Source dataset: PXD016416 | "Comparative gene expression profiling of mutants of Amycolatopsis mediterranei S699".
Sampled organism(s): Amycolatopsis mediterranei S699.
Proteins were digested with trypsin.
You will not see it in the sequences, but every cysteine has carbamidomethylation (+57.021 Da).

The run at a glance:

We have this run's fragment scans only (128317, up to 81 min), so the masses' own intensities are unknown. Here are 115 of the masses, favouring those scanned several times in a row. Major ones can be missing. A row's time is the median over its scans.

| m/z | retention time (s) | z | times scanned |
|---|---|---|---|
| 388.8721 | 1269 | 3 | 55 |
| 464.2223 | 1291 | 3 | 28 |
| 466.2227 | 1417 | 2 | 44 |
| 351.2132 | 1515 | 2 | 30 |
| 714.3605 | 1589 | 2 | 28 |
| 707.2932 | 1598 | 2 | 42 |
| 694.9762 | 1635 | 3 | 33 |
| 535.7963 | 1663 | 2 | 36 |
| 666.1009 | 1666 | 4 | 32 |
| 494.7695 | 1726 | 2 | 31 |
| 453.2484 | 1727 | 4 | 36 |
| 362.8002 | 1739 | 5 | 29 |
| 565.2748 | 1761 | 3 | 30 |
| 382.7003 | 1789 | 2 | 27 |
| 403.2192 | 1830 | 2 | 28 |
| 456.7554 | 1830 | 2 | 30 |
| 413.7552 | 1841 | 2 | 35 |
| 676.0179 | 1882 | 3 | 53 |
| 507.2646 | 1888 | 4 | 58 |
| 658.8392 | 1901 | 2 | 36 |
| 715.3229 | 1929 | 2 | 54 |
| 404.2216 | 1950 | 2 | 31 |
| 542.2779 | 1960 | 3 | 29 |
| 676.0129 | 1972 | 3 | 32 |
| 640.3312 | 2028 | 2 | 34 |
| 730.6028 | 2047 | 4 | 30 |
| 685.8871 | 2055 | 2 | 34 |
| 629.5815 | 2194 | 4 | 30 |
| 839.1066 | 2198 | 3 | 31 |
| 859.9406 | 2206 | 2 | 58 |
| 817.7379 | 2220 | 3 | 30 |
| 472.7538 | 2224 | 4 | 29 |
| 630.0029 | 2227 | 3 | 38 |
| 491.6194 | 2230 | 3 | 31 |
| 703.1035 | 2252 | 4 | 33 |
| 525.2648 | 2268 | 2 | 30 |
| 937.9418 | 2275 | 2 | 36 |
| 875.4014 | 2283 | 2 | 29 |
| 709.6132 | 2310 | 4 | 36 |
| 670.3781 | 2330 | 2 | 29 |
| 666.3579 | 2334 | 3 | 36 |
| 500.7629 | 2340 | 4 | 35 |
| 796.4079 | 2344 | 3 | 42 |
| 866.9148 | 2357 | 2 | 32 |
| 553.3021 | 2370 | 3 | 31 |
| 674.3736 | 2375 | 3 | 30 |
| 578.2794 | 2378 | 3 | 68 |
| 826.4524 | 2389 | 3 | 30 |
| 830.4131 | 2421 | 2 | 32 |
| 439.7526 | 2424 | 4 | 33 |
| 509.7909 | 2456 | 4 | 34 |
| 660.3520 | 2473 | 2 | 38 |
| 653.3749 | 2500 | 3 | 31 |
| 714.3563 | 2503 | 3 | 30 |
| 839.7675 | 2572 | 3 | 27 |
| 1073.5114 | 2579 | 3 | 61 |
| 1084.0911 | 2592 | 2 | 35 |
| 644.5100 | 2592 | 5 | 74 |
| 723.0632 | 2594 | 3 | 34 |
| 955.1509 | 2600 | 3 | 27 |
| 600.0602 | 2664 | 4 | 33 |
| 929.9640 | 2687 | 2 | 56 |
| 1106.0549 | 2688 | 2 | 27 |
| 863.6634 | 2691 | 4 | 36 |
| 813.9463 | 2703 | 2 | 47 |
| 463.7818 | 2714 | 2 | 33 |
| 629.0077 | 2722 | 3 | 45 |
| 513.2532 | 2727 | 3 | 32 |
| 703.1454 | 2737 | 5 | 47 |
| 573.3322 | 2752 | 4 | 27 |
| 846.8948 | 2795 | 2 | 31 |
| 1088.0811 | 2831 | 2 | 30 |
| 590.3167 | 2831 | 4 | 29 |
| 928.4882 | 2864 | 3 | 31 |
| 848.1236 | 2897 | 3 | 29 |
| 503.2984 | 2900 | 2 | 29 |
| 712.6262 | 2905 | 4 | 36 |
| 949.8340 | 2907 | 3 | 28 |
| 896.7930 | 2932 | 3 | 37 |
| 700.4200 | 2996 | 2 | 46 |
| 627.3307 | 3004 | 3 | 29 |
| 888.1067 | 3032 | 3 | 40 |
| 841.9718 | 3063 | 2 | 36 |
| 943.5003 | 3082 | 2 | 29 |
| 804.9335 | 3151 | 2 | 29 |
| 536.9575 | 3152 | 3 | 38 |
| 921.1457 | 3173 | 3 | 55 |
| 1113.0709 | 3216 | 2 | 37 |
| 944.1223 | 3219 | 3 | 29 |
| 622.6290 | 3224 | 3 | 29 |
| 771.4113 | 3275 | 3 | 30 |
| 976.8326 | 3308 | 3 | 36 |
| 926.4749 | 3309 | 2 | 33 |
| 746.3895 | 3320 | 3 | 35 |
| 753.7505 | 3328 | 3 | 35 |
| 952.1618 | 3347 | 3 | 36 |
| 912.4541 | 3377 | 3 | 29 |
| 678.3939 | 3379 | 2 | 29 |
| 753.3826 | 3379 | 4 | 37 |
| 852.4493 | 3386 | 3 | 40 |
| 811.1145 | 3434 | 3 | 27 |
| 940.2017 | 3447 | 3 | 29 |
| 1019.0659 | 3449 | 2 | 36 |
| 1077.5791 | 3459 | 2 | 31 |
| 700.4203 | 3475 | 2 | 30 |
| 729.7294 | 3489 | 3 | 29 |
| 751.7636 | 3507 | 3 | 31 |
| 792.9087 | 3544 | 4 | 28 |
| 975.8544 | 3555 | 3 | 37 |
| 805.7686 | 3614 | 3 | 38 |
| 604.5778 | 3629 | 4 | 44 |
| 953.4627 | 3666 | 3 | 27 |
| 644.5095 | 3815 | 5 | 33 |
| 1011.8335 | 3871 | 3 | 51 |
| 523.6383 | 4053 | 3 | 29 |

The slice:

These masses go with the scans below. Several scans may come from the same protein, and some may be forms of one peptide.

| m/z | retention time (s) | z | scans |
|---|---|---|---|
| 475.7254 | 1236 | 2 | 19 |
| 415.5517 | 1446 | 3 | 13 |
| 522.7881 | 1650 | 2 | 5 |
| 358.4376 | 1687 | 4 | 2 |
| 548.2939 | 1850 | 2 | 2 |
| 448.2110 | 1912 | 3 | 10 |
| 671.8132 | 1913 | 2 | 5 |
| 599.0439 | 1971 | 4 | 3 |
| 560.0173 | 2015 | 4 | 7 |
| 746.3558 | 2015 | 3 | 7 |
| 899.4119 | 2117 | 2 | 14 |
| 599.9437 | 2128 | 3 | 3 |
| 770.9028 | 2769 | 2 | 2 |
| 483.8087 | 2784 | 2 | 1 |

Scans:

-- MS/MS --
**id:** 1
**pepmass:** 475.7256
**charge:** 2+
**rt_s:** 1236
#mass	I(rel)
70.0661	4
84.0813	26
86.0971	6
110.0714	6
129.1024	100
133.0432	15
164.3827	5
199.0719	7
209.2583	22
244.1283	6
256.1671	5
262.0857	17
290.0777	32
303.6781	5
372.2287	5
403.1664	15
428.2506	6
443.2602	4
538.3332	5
Assignment: unidentified

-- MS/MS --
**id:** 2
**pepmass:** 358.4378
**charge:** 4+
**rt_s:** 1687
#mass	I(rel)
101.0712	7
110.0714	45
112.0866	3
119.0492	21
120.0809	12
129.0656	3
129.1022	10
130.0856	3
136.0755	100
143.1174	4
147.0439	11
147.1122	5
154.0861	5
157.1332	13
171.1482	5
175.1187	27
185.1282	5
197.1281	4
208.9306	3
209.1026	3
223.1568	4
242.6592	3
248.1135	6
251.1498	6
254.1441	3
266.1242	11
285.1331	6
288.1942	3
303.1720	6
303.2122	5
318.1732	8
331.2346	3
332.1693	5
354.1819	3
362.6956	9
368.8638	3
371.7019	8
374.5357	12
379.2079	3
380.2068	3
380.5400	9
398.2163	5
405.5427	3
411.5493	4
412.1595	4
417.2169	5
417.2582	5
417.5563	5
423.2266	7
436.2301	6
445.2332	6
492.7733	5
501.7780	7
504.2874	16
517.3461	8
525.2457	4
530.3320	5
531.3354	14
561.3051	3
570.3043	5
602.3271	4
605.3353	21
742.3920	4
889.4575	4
Assignment: YGAHLFHTSNKR - 99%
Ion assignments:
101.0712	internal GA-CO
110.0714	H immonium
112.0866	R-NH3 immonium
120.0809	F immonium
129.0656	internal GA
136.0755	Y immonium
175.1187	y1
209.1026	internal AH
223.1568	internal HL-CO
251.1498	internal HL
266.1242	internal GAH
285.1331	internal FH
303.1720	y5++
303.2122	y2
354.1819	p-NH3++++
362.6956	y6-H2O++
371.7019	y6++
379.2079	internal GAHL
380.5400	y9+++
398.2163	internal HLF
417.2582	y3
423.2266	y11+++
436.2301	y7-H2O++
445.2332	y7++
492.7733	y8-H2O++
501.7780	y8++
504.2874	y4
561.3051	y9-H2O++
570.3043	y9++
605.3353	y5
742.3920	y6
889.4575	y7

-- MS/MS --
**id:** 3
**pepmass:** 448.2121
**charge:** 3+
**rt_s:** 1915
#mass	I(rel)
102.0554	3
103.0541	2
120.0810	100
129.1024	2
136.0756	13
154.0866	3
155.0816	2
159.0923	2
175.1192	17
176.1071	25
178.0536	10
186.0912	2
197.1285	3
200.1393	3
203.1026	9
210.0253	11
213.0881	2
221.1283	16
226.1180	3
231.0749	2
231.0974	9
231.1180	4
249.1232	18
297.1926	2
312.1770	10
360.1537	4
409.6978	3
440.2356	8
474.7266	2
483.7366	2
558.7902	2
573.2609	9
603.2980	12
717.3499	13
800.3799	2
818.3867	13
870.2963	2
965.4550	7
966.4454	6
Assignment: FTEFTNYQHR - 99%
Ion assignments:
102.0554	E immonium
120.0810	F immonium
136.0756	Y immonium
175.1192	y1
203.1026	internal TE-CO
213.0881	internal TE-H2O
221.1283	a2
231.0974	internal TE
249.1232	b2
312.1770	y2
360.1537	b3-H2O
409.6978	y6++
440.2356	y3
603.2980	y4
800.3799	y6-H2O
818.3867	y6
965.4550	y7

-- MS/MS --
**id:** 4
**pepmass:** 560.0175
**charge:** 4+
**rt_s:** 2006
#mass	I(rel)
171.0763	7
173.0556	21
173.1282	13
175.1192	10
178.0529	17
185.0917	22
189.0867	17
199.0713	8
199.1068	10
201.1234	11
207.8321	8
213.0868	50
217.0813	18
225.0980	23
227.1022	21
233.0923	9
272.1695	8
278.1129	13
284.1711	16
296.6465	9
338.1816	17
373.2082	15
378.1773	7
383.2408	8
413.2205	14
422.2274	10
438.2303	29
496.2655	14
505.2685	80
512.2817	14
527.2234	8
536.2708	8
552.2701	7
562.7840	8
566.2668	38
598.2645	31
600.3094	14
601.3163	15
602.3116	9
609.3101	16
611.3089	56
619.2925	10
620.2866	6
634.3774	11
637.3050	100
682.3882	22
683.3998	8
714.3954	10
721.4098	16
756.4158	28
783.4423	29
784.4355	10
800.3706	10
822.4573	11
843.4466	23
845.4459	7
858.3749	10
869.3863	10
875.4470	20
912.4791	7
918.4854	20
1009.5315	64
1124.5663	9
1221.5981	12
Assignment: SHLGGNAYSEPDPETGIEVHK - 99%
Ion assignments:
185.0917	internal PD-CO
189.0867	internal SE-CO
199.0713	internal SE-H2O
199.1068	internal EP-CO
213.0868	internal PD
217.0813	internal SE
225.0980	b2
227.1022	internal EP
284.1711	y2
338.1816	b3
383.2408	y3
496.2655	y9-H2O++
505.2685	y9++
512.2817	y4
562.7840	y10++
566.2668	b6
609.3101	a7
611.3089	y11++
619.2925	b7-H2O
637.3050	b7
682.3882	y6
783.4423	y7
800.3706	b8
869.3863	b9-H2O
912.4791	y8
1009.5315	y9
1124.5663	y10
1221.5981	y11

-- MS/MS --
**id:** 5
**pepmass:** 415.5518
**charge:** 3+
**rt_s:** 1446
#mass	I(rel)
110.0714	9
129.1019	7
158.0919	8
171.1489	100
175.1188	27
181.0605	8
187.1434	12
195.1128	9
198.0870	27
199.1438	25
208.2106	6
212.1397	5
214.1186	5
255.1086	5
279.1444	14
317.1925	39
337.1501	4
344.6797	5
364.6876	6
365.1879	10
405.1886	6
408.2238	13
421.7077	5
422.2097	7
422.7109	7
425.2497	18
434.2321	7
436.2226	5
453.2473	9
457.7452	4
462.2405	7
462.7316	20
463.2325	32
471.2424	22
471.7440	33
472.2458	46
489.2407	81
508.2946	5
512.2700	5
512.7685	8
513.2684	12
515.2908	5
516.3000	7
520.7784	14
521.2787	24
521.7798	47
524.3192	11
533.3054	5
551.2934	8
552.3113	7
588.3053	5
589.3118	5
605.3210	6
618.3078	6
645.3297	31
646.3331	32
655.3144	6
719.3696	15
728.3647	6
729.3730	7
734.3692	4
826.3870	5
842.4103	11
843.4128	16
Assignment: unidentified

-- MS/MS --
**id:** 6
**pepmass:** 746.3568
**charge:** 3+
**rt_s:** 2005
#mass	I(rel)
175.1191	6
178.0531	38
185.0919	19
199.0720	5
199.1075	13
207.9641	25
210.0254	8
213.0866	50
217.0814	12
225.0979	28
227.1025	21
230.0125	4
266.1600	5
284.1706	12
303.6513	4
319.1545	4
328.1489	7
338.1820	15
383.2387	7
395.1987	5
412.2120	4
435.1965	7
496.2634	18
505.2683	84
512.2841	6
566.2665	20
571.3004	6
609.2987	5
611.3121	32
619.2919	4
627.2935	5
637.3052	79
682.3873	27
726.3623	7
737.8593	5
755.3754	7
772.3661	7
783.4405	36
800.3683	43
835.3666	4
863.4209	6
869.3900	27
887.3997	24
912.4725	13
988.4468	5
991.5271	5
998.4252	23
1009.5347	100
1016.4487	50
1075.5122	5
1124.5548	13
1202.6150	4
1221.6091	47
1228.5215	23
Same neutral mass as scan 4, in a different charge state and at about the same time. Shared peaks include scan 4's y6, y7, y8, y9, y9++, y10, y11 and y11++.
Assignment: SHLGGNAYSEPDPETGIEVHK - 99%
Ion assignments:
185.0919	internal PD-CO
199.0720	internal SE-H2O
199.1075	internal EP-CO
213.0866	internal PD
217.0814	internal SE
225.0979	b2
227.1025	internal EP
266.1600	y2-H2O
284.1706	y2
319.1545	b7++
328.1489	internal PET
338.1820	b3
383.2387	y3
395.1987	b4
435.1965	b9-H2O++
496.2634	y9-H2O++
505.2683	y9++
512.2841	y4
566.2665	b6
611.3121	y11++
619.2919	b7-H2O
627.2935	internal PETGIE
637.3052	b7
682.3873	y6
783.4405	y7
800.3683	b8
869.3900	b9-H2O
887.3997	b9
912.4725	y8
988.4468	a10
991.5271	y9-H2O
998.4252	b10-H2O
1009.5347	y9
1016.4487	b10
1075.5122	y20++
1124.5548	y10
1221.6091	y11
1228.5215	b12

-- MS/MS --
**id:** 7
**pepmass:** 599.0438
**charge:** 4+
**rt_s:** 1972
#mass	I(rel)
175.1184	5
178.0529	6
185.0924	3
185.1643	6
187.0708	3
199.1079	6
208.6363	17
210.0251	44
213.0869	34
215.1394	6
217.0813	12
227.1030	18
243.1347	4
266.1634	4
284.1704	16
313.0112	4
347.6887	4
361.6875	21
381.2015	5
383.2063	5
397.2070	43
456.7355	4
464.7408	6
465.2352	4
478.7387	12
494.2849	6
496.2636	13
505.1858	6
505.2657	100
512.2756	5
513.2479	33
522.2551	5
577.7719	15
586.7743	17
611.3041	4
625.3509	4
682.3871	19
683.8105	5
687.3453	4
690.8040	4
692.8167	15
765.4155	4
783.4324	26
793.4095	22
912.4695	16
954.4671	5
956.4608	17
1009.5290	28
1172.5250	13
Relative to scan 6, this peptide measures about 156.10 Da heavier. Recurring here: scan 6's y2, y4, y6, y7, y8, y9, y9++ and y11++. Shifted by that mass, divided by the ion's charge: scan 6's b2 to 381.2015 (b3 here), b3 to 494.2849 (b4 here), b7 to 793.4095 (b8 here), b7++ to 397.2070 (b8++ here), b8 to 956.4608 (b9 here).
Assignment: RSHLGGNAYSEPDPETGIEVHK - 99%
Ion assignments:
185.0924	internal PD-CO
199.1079	internal EP-CO
213.0869	internal PD
215.1394	internal IE-CO
217.0813	internal SE
227.1030	internal EP
243.1347	internal IE
284.1704	y2
361.6875	b7++
381.2015	b3
397.2070	b8++
456.7355	y8++
478.7387	b9++
494.2849	b4
496.2636	y9-H2O++
505.2657	y9++
512.2756	y4
513.2479	b10-H2O++
522.2551	b10++
577.7719	b11-H2O++
586.7743	b11++
611.3041	y11++
682.3871	y6
683.8105	b13-H2O++
692.8167	b13++
765.4155	y7-H2O
783.4324	y7
793.4095	b8
912.4695	y8
956.4608	b9
1009.5290	y9
1172.5250	b11

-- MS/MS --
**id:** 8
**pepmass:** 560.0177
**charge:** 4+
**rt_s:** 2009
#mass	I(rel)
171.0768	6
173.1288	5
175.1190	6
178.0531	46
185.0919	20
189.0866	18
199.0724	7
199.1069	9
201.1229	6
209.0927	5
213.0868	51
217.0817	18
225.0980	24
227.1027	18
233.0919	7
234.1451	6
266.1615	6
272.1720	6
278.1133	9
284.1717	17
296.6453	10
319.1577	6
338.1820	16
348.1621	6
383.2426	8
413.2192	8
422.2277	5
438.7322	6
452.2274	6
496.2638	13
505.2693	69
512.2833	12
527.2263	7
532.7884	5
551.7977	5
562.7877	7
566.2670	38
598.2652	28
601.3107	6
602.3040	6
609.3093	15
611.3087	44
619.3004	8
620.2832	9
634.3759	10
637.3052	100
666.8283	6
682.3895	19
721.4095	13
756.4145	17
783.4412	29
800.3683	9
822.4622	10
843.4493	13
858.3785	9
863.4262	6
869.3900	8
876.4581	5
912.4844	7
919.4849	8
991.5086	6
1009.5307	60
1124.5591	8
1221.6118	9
Same precursor as scan 4 and at about the same time. Recurring here: scan 4's y7, y8, y9, y9++, y10, y10++, y11 and y11++.
Assignment: SHLGGNAYSEPDPETGIEVHK - 99%
Ion assignments:
185.0919	internal PD-CO
189.0866	internal SE-CO
199.0724	internal SE-H2O
199.1069	internal EP-CO
209.0927	internal EP-H2O
213.0868	internal PD
217.0817	internal SE
225.0980	b2
227.1027	internal EP
266.1615	y2-H2O
284.1717	y2
319.1577	b7++
338.1820	b3
383.2426	y3
452.2274	b5
496.2638	y9-H2O++
505.2693	y9++
512.2833	y4
562.7877	y10++
566.2670	b6
602.3040	y11-H2O++
609.3093	a7
611.3087	y11++
619.3004	b7-H2O
620.2832	b7-NH3
637.3052	b7
666.8283	y12-H2O++
682.3895	y6
783.4412	y7
800.3683	b8
869.3900	b9-H2O
912.4844	y8
1009.5307	y9
1124.5591	y10
1221.6118	y11

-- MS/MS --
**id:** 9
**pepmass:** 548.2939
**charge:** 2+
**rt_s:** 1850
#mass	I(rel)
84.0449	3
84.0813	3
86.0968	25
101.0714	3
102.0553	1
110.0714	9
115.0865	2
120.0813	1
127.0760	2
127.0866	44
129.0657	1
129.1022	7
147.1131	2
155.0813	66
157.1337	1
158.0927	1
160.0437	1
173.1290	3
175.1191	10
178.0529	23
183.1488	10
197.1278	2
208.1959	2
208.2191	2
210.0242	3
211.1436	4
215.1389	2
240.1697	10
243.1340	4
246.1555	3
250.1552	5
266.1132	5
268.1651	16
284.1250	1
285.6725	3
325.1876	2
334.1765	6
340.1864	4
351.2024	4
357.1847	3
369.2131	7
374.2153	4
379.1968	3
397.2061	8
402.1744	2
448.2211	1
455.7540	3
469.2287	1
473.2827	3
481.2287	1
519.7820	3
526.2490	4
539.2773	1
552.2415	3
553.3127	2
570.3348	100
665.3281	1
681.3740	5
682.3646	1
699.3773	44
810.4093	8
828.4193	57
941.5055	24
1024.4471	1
Assignment: GPLEEPVQAR - 99%
Ion assignments:
84.0449	E-H2O immonium
86.0968	L/I immonium
101.0714	Q immonium
102.0553	E immonium
127.0866	a2
155.0813	b2
158.0927	y1-NH3
175.1191	y1
183.1488	internal PL-CO
197.1278	internal PV
211.1436	internal PL
215.1389	internal LE-CO
240.1697	a3
243.1340	internal LE
246.1555	y2
250.1552	b3-H2O
268.1651	b3
285.6725	y5++
325.1876	internal PVQ
340.1864	internal PLE
357.1847	y3-NH3
369.2131	a4
374.2153	y3
379.1968	b4-H2O
397.2061	b4
469.2287	internal PLEE
473.2827	y4
519.7820	y9++
526.2490	b5
553.3127	y5-NH3
570.3348	y5
699.3773	y6
810.4093	y7-H2O
828.4193	y7
941.5055	y8

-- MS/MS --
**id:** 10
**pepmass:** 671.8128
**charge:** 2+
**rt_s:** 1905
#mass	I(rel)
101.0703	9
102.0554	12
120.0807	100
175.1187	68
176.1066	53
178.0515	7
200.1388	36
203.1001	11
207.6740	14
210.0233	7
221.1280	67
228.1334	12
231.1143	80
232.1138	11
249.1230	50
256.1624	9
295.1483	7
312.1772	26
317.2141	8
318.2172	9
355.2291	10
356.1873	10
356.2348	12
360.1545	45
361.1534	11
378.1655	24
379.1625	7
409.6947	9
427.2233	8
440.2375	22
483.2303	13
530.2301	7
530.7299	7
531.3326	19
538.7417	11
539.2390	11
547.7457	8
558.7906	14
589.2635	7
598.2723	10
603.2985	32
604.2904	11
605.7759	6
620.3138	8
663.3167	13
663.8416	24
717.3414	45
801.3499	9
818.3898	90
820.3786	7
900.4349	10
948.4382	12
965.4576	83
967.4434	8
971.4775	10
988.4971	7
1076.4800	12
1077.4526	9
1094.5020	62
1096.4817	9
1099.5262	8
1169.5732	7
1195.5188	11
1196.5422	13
Same neutral mass as scan 3, at another charge and at about the same time. Recurring here: scan 3's b2, y1, y2, y3, y4, y6, y6++ and y7.
Assignment: FTEFTNYQHR - 99%
Ion assignments:
101.0703	Q immonium
102.0554	E immonium
120.0807	F immonium
175.1187	y1
221.1280	a2
231.1143	b2-H2O
249.1230	b2
295.1483	y2-NH3
312.1772	y2
360.1545	b3-H2O
378.1655	b3
379.1625	internal TNY
409.6947	y6++
440.2375	y3
483.2303	y7++
539.2390	y8-NH3++
598.2723	y9++
603.2985	y4
717.3414	y5
818.3898	y6
948.4382	y7-NH3
965.4576	y7
1076.4800	y8-H2O
1094.5020	y8

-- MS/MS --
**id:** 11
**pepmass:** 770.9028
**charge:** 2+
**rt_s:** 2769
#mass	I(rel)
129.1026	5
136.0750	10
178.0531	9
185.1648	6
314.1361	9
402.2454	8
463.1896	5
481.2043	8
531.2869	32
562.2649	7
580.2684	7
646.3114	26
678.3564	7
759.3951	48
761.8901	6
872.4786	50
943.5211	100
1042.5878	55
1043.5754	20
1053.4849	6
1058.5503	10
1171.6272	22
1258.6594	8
Assignment: GAGPSEVALLDEGLGR - 99%
Ion assignments:
314.1361	internal PSE
402.2454	y4
481.2043	b6-H2O
531.2869	y5
580.2684	b7-H2O
646.3114	y6
678.3564	y13++
759.3951	y7
761.8901	p-H2O++
872.4786	y8
943.5211	y9
1042.5878	y10
1171.6272	y11
1258.6594	y12

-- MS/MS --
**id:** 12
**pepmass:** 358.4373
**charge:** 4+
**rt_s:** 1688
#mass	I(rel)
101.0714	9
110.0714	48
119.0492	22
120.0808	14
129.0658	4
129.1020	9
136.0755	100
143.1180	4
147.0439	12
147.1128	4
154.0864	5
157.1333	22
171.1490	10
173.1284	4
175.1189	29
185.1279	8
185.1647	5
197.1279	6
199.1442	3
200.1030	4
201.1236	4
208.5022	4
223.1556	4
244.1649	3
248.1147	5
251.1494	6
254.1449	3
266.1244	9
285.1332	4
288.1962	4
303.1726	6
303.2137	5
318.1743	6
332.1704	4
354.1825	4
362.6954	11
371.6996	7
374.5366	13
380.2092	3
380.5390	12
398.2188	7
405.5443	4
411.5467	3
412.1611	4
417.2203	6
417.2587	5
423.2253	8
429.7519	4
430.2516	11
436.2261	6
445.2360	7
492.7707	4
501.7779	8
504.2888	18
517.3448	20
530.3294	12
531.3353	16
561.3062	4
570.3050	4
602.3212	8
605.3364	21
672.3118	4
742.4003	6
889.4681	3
The same precursor as scan 2 and at about the same time. The peaks in common include scan 2's y6, y6++, y7, y7++, y8++, y9++, y9+++ and y11+++.
Assignment: YGAHLFHTSNKR - 99%
Ion assignments:
101.0714	internal GA-CO
110.0714	H immonium
120.0808	F immonium
129.0658	internal GA
136.0755	Y immonium
175.1189	y1
223.1556	internal HL-CO
251.1494	internal HL
266.1244	internal GAH
285.1332	internal FH
303.1726	y5++
303.2137	y2
354.1825	p-NH3++++
362.6954	y6-H2O++
371.6996	y6++
380.5390	y9+++
398.2188	internal HLF
417.2587	y3
423.2253	y11+++
436.2261	y7-H2O++
445.2360	y7++
492.7707	y8-H2O++
501.7779	y8++
504.2888	y4
561.3062	y9-H2O++
570.3050	y9++
605.3364	y5
742.4003	y6
889.4681	y7

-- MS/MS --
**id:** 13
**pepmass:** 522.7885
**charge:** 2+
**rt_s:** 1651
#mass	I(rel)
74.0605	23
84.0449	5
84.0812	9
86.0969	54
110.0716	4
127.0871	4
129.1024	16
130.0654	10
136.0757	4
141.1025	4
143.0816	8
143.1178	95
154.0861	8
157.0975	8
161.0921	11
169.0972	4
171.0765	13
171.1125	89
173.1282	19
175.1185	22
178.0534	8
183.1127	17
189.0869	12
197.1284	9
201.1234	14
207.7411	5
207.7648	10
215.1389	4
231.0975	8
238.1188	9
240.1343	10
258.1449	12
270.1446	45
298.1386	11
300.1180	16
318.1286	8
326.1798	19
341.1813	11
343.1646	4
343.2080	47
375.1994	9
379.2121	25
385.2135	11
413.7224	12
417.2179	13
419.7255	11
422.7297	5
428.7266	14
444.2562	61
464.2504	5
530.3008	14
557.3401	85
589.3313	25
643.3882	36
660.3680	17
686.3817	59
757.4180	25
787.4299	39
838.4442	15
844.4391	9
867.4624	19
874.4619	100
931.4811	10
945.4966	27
Assignment: VASTELTPAR - 99%
Ion assignments:
74.0605	T immonium
84.0449	E-H2O immonium
86.0969	L/I immonium
141.1025	internal PA-CO
143.1178	a2
161.0921	internal ST-CO
169.0972	internal PA
171.0765	internal ST-H2O
171.1125	b2
175.1185	y1
189.0869	internal ST
197.1284	internal LT-H2O
215.1389	internal LT
231.0975	internal TE
240.1343	b3-H2O
258.1449	b3
270.1446	internal TPA
300.1180	internal STE-H2O
318.1286	internal STE
326.1798	y3-NH3
341.1813	b4-H2O
343.2080	y3
385.2135	y7-H2O++
428.7266	y8-H2O++
444.2562	y4
464.2504	y9-H2O++
557.3401	y5
686.3817	y6
787.4299	y7
874.4619	y8
945.4966	y9

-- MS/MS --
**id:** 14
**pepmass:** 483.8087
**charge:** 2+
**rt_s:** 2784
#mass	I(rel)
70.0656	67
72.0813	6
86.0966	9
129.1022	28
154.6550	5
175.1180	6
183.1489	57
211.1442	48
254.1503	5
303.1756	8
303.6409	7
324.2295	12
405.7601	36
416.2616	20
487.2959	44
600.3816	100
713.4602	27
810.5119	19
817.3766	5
Assignment: GVPLLALAGR - 99%
Ion assignments:
70.0656	P immonium
72.0813	V immonium
86.0966	L/I immonium
129.1022	a2
175.1180	y1
183.1489	internal PL-CO
211.1442	internal PL
254.1503	b3
303.1756	y3
405.7601	y8++
416.2616	y4
487.2959	y5
600.3816	y6
713.4602	y7
810.5119	y8

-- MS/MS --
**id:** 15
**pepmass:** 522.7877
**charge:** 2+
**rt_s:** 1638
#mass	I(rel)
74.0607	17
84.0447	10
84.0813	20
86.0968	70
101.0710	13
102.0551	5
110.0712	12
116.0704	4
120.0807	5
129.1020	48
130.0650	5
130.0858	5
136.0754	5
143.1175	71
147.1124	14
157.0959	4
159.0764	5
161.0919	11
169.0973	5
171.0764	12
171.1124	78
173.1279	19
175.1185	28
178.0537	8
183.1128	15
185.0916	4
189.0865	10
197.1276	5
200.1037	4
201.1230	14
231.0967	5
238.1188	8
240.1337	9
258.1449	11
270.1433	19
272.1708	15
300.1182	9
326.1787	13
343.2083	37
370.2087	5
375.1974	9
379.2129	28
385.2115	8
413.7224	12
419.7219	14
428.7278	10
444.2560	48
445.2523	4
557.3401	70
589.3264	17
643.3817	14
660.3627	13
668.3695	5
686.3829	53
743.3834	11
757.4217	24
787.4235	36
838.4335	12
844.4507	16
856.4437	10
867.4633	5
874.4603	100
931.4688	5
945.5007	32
The same precursor as scan 13 and at about the same time. Recurring here: scan 13's y1, y3, y4, y5, y6, y7, y8 and y9.
Assignment: VASTELTPAR - 99%
Ion assignments:
74.0607	T immonium
84.0447	E-H2O immonium
86.0968	L/I immonium
102.0551	E immonium
143.1175	a2
159.0764	internal AS
161.0919	internal ST-CO
169.0973	internal PA
171.0764	internal ST-H2O
171.1124	b2
175.1185	y1
189.0865	internal ST
231.0967	internal TE
240.1337	b3-H2O
258.1449	b3
270.1433	internal TPA
326.1787	y3-NH3
343.2083	y3
385.2115	y7-H2O++
428.7278	y8-H2O++
444.2560	y4
557.3401	y5
668.3695	y6-H2O
686.3829	y6
787.4235	y7
856.4437	y8-H2O
874.4603	y8
945.5007	y9

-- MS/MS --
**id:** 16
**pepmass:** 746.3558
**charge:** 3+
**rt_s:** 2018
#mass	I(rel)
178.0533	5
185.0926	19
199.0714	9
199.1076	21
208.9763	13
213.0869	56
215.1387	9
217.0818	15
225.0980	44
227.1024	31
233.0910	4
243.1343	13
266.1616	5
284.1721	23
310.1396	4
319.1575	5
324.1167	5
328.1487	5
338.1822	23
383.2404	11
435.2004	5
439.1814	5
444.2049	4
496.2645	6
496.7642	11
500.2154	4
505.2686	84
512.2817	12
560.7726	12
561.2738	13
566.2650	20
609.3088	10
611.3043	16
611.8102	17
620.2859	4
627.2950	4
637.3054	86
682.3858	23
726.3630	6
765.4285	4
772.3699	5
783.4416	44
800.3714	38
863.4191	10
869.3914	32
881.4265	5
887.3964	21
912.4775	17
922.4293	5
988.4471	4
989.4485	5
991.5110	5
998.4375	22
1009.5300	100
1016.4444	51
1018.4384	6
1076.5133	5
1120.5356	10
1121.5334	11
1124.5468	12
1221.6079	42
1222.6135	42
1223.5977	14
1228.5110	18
The same precursor as scan 6 and at about the same time. The peaks in common include that scan's y6, y7, y8, y9, y9++, y10, y11 and y11++.
Assignment: SHLGGNAYSEPDPETGIEVHK - 99%
Ion assignments:
185.0926	internal PD-CO
199.0714	internal SE-H2O
199.1076	internal EP-CO
213.0869	internal PD
215.1387	internal IE-CO
217.0818	internal SE
225.0980	b2
227.1024	internal EP
243.1343	internal IE
266.1616	y2-H2O
284.1721	y2
310.1396	internal PDP
319.1575	b7++
328.1487	internal PET
338.1822	b3
383.2404	y3
435.2004	b9-H2O++
439.1814	internal EPDP
444.2049	b9++
496.2645	y9-H2O++
496.7642	y9-NH3++
500.2154	b10-NH3++
505.2686	y9++
512.2817	y4
566.2650	b6
609.3088	a7
611.3043	y11++
611.8102	y11++ 13C
620.2859	b7-NH3
627.2950	internal PETGIE
637.3054	b7
682.3858	y6
765.4285	y7-H2O
772.3699	a8
783.4416	y7
800.3714	b8
869.3914	b9-H2O
887.3964	b9
912.4775	y8
988.4471	a10
989.4485	a10 13C
991.5110	y9-H2O
998.4375	b10-H2O
1009.5300	y9
1016.4444	b10
1124.5468	y10
1221.6079	y11
1222.6135	y11 13C
1228.5110	b12

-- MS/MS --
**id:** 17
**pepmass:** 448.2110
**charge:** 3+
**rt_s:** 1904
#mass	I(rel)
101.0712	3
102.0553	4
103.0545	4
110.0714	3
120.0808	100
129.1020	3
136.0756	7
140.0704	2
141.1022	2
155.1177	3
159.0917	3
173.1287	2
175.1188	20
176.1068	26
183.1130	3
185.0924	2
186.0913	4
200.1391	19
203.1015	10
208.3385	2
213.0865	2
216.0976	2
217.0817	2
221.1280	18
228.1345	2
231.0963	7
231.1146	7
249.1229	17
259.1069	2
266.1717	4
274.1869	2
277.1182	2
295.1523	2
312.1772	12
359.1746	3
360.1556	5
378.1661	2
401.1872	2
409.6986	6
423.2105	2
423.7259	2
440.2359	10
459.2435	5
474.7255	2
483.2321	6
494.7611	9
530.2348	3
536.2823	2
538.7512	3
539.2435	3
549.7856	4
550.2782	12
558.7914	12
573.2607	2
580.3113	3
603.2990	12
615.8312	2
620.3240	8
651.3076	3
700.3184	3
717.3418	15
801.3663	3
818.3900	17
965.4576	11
The same neutral mass as scan 10, at another charge and at about the same time. Recurring here: that scan's y2, y3, y4, y5, y6, y6++, y7 and y7++.
Assignment: FTEFTNYQHR - 99%
Ion assignments:
101.0712	Q immonium
102.0553	E immonium
110.0714	H immonium
120.0808	F immonium
136.0756	Y immonium
175.1188	y1
203.1015	internal TE-CO
213.0865	internal TE-H2O
216.0976	internal TN
221.1280	a2
231.0963	internal TE
231.1146	b2-H2O
249.1229	b2
259.1069	internal EF-H2O
277.1182	internal EF
295.1523	y2-NH3
312.1772	y2
359.1746	y5++
360.1556	b3-H2O
378.1661	b3
401.1872	y6-NH3++
409.6986	y6++
423.2105	y3-NH3
440.2359	y3
483.2321	y7++
538.7512	y8-H2O++
539.2435	y8-NH3++
603.2990	y4
700.3184	y5-NH3
717.3418	y5
801.3663	y6-NH3
818.3900	y6
965.4576	y7

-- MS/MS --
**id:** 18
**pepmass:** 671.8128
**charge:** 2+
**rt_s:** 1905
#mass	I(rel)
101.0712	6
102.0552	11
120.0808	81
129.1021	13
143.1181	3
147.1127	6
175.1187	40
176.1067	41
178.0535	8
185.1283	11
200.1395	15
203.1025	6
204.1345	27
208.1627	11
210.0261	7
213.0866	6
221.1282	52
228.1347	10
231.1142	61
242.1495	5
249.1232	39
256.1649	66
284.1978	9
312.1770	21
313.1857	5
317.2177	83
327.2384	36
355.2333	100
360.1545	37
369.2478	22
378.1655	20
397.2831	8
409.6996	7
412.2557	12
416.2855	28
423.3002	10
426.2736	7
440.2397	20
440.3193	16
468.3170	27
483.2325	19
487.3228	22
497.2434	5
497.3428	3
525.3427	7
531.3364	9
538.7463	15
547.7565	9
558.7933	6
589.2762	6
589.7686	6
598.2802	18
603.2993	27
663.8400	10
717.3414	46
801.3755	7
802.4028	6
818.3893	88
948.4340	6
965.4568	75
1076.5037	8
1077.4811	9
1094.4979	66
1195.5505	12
The same precursor as scan 10 and at about the same time. Shared peaks include that scan's y4, y5, y6, y6++, y7, y7++, y8 and y9++.
Assignment: FTEFTNYQHR - 99%
Ion assignments:
101.0712	Q immonium
102.0552	E immonium
120.0808	F immonium
175.1187	y1
221.1282	a2
231.1142	b2-H2O
249.1232	b2
312.1770	y2
360.1545	b3-H2O
378.1655	b3
409.6996	y6++
440.2397	y3
483.2325	y7++
538.7463	y8-H2O++
547.7565	y8++
589.2762	y9-H2O++
589.7686	y9-NH3++
598.2802	y9++
603.2993	y4
717.3414	y5
818.3893	y6
948.4340	y7-NH3
965.4568	y7
1077.4811	y8-NH3
1094.4979	y8
1195.5505	y9

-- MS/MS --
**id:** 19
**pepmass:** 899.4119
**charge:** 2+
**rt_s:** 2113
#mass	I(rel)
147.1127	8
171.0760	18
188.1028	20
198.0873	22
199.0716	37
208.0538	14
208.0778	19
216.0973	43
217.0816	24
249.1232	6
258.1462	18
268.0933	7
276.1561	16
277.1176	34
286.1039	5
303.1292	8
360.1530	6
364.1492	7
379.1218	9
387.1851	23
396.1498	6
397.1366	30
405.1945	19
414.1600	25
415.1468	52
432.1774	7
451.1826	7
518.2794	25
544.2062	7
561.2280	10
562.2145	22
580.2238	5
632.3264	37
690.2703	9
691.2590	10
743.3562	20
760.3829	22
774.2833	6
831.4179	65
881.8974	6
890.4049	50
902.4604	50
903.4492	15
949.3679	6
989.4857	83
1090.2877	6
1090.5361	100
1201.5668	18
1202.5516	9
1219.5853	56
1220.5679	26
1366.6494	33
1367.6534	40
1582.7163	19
Assignment: QSSEFETSAAQNLEEK - 99%
Ion assignments:
147.1127	y1
188.1028	a2
198.0873	b2-H2O
199.0716	b2-NH3
216.0973	b2
217.0816	internal SE
249.1232	internal EF-CO
258.1462	y2-H2O
276.1561	y2
277.1176	internal EF
286.1039	b3-NH3
303.1292	b3
364.1492	internal SEF
387.1851	y3-H2O
405.1945	y3
414.1600	b4-H2O
415.1468	b4-NH3
432.1774	b4
451.1826	internal SSEF
518.2794	y4
561.2280	b5-H2O
562.2145	b5-NH3
632.3264	y5
690.2703	b6-H2O
691.2590	b6-NH3
743.3562	y6-NH3
760.3829	y6
831.4179	y7
890.4049	p-H2O++
902.4604	y8
989.4857	y9
1090.5361	y10
1201.5668	y11-H2O
1202.5516	y11-NH3
1219.5853	y11
1366.6494	y12
1367.6534	y12 13C
1582.7163	y14

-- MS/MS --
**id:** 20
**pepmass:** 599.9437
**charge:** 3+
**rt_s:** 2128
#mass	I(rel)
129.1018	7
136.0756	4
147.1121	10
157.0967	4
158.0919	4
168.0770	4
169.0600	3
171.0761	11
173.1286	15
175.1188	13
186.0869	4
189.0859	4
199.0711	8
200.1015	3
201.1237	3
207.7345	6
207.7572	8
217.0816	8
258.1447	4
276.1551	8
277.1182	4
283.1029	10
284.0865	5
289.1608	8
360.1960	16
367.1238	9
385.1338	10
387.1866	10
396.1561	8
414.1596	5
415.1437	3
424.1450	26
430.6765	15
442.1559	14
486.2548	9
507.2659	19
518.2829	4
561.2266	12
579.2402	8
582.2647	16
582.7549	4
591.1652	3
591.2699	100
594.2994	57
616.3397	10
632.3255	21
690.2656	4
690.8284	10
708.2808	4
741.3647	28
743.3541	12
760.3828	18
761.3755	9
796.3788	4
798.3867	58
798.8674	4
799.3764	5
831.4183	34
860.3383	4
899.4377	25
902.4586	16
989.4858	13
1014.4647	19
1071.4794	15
The same neutral mass as scan 19, in a different charge state and at about the same time. The peaks in common include that scan's y1, y2, y4, y5, y6, y7, y8 and y9.
Assignment: QSSEFETSAAQNLEEK - 99%
Ion assignments:
129.1018	y1-H2O
147.1121	y1
199.0711	b2-NH3
258.1447	y2-H2O
276.1551	y2
387.1866	y3-H2O
414.1596	b4-H2O
415.1437	b4-NH3
518.2829	y4
561.2266	b5-H2O
579.2402	b5
632.3255	y5
690.2656	b6-H2O
708.2808	b6
743.3541	y6-NH3
760.3828	y6
831.4183	y7
902.4586	y8
989.4858	y9

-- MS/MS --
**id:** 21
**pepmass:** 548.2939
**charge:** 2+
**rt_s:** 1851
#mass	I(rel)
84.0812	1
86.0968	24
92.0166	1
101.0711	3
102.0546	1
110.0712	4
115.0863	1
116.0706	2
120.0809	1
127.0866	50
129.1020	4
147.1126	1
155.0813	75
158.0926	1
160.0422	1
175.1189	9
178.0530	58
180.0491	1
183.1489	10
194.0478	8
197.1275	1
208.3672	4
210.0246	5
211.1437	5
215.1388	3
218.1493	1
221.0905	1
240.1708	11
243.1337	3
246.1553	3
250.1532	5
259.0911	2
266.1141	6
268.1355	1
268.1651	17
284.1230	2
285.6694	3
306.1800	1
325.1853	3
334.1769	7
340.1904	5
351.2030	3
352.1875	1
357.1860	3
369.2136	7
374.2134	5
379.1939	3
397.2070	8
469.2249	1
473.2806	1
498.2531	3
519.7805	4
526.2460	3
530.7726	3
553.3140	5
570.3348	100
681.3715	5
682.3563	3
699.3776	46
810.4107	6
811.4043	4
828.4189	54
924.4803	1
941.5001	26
The same precursor as scan 9 and at about the same time. The peaks in common include scan 9's y3, y4, y5, y5++, y6, y7, y8 and y9++.
Assignment: GPLEEPVQAR - 99%
Ion assignments:
86.0968	L/I immonium
101.0711	Q immonium
102.0546	E immonium
127.0866	a2
155.0813	b2
158.0926	y1-NH3
175.1189	y1
183.1489	internal PL-CO
197.1275	internal PV
211.1437	internal PL
215.1388	internal LE-CO
240.1708	a3
243.1337	internal LE
246.1553	y2
250.1532	b3-H2O
259.0911	internal EE
268.1651	b3
285.6694	y5++
325.1853	internal PVQ
357.1860	y3-NH3
369.2136	a4
374.2134	y3
379.1939	b4-H2O
397.2070	b4
469.2249	internal PLEE
473.2806	y4
498.2531	a5
519.7805	y9++
526.2460	b5
570.3348	y5
681.3715	y6-H2O
682.3563	y6-NH3
699.3776	y6
810.4107	y7-H2O
828.4189	y7
924.4803	y8-NH3
941.5001	y8

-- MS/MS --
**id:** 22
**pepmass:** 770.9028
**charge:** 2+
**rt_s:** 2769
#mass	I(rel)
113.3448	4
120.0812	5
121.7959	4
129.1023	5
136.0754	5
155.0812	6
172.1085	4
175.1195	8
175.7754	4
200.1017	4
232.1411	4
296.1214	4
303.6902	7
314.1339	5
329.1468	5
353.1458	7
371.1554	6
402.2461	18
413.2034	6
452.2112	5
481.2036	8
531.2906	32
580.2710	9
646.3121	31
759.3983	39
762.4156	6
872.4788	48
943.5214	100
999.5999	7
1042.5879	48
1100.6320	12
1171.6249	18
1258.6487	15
The same precursor as scan 11 and at about the same time. Recurring here: that scan's y5, y6, y7, y8, y9, y10, y11 and y12.
Assignment: GAGPSEVALLDEGLGR - 99%
Ion assignments:
155.0812	internal GP
175.1195	y1
232.1411	y2
296.1214	internal PSE-H2O
314.1339	internal PSE
371.1554	internal GPSE
402.2461	y4
413.2034	internal PSEV
481.2036	b6-H2O
531.2906	y5
580.2710	b7-H2O
646.3121	y6
759.3983	y7
872.4788	y8
943.5214	y9
1042.5879	y10
1171.6249	y11
1258.6487	y12

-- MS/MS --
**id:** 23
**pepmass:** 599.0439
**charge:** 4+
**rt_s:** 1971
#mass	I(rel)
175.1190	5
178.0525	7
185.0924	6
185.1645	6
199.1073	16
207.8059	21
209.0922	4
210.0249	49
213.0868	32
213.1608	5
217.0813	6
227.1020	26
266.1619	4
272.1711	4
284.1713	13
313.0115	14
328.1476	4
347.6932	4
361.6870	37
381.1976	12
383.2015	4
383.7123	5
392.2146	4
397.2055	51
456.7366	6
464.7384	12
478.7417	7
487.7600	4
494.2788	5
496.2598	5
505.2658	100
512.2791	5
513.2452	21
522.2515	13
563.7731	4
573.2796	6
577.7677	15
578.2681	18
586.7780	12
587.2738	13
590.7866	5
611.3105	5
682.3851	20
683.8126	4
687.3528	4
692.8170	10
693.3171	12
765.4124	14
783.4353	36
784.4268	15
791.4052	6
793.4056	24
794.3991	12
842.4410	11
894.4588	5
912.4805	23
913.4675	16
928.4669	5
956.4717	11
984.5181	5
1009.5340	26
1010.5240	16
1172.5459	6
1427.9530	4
Same precursor as scan 7 and at about the same time. Recurring here: that scan's y4, y6, y7, y8, y8++, y9, y9++ and y11++.
Assignment: RSHLGGNAYSEPDPETGIEVHK - 99%
Ion assignments:
185.0924	internal PD-CO
199.1073	internal EP-CO
209.0922	internal EP-H2O
213.0868	internal PD
217.0813	internal SE
227.1020	internal EP
266.1619	y2-H2O
284.1713	y2
328.1476	internal PET
361.6870	b7++
381.1976	b3
383.7123	y7-NH3++
392.2146	y7++
397.2055	b8++
456.7366	y8++
478.7417	b9++
494.2788	b4
496.2598	y9-H2O++
505.2658	y9++
512.2791	y4
513.2452	b10-H2O++
522.2515	b10++
577.7677	b11-H2O++
578.2681	b11-NH3++
586.7780	b11++
611.3105	y11++
682.3851	y6
683.8126	b13-H2O++
692.8170	b13++
693.3171	b13++ 13C
765.4124	y7-H2O
783.4353	y7
793.4056	b8
894.4588	y8-H2O
912.4805	y8
928.4669	a9
956.4717	b9
1009.5340	y9
1172.5459	b11

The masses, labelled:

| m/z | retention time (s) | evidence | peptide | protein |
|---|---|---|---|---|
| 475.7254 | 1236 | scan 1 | not assigned | - |
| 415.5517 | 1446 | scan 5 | not assigned | - |
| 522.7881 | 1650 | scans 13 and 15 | VASTELTPAR | Glycerate kinase (A0A9R0NTH9) |
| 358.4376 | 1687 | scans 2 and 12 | YGAHLFHTSNKR | UDP-galactopyranose mutase (A0A9R0NQG3) |
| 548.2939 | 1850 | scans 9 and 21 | GPLEEPVQAR | Glycerate kinase (A0A9R0NTH9) |
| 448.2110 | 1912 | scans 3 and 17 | FTEFTNYQHR | UDP-galactopyranose mutase (A0A9R0NQG3) |
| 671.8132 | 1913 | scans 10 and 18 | FTEFTNYQHR | UDP-galactopyranose mutase (A0A9R0NQG3) |
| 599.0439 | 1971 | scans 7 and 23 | RSHLGGNAYSEPDPETGIEVHK | UDP-galactopyranose mutase (A0A9R0NQG3) |
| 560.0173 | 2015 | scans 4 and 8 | SHLGGNAYSEPDPETGIEVHK | UDP-galactopyranose mutase (A0A9R0NQG3) |
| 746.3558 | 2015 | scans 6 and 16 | SHLGGNAYSEPDPETGIEVHK | UDP-galactopyranose mutase (A0A9R0NQG3) |
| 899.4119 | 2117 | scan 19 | QSSEFETSAAQNLEEK | UDP-galactopyranose mutase (A0A9R0NQG3) |
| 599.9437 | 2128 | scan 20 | QSSEFETSAAQNLEEK | UDP-galactopyranose mutase (A0A9R0NQG3) |
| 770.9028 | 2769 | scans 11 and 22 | GAGPSEVALLDEGLGR | Glycerate kinase (A0A9R0NTH9) |
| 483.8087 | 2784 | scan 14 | GVPLLALAGR | Glycerate kinase (A0A9R0NTH9) |

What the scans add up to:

- Scans 2, 3, 4, 6, 7, 8, 10, 12, 16, 17, 18, 19, 20 and 23: 5 peptides of UDP-galactopyranose mutase (RAM_01135, A0A9R0NQG3). These scans cover residues 50-83, 91-100 and 139-154 of its 407 residues.
- Scans 9, 11, 13, 14, 15, 21 and 22: 4 peptides of Glycerate kinase (RAM_09385, A0A9R0NTH9). These scans cover residues 67-76, 169-178, 211-226 and 313-322 of its 373 residues.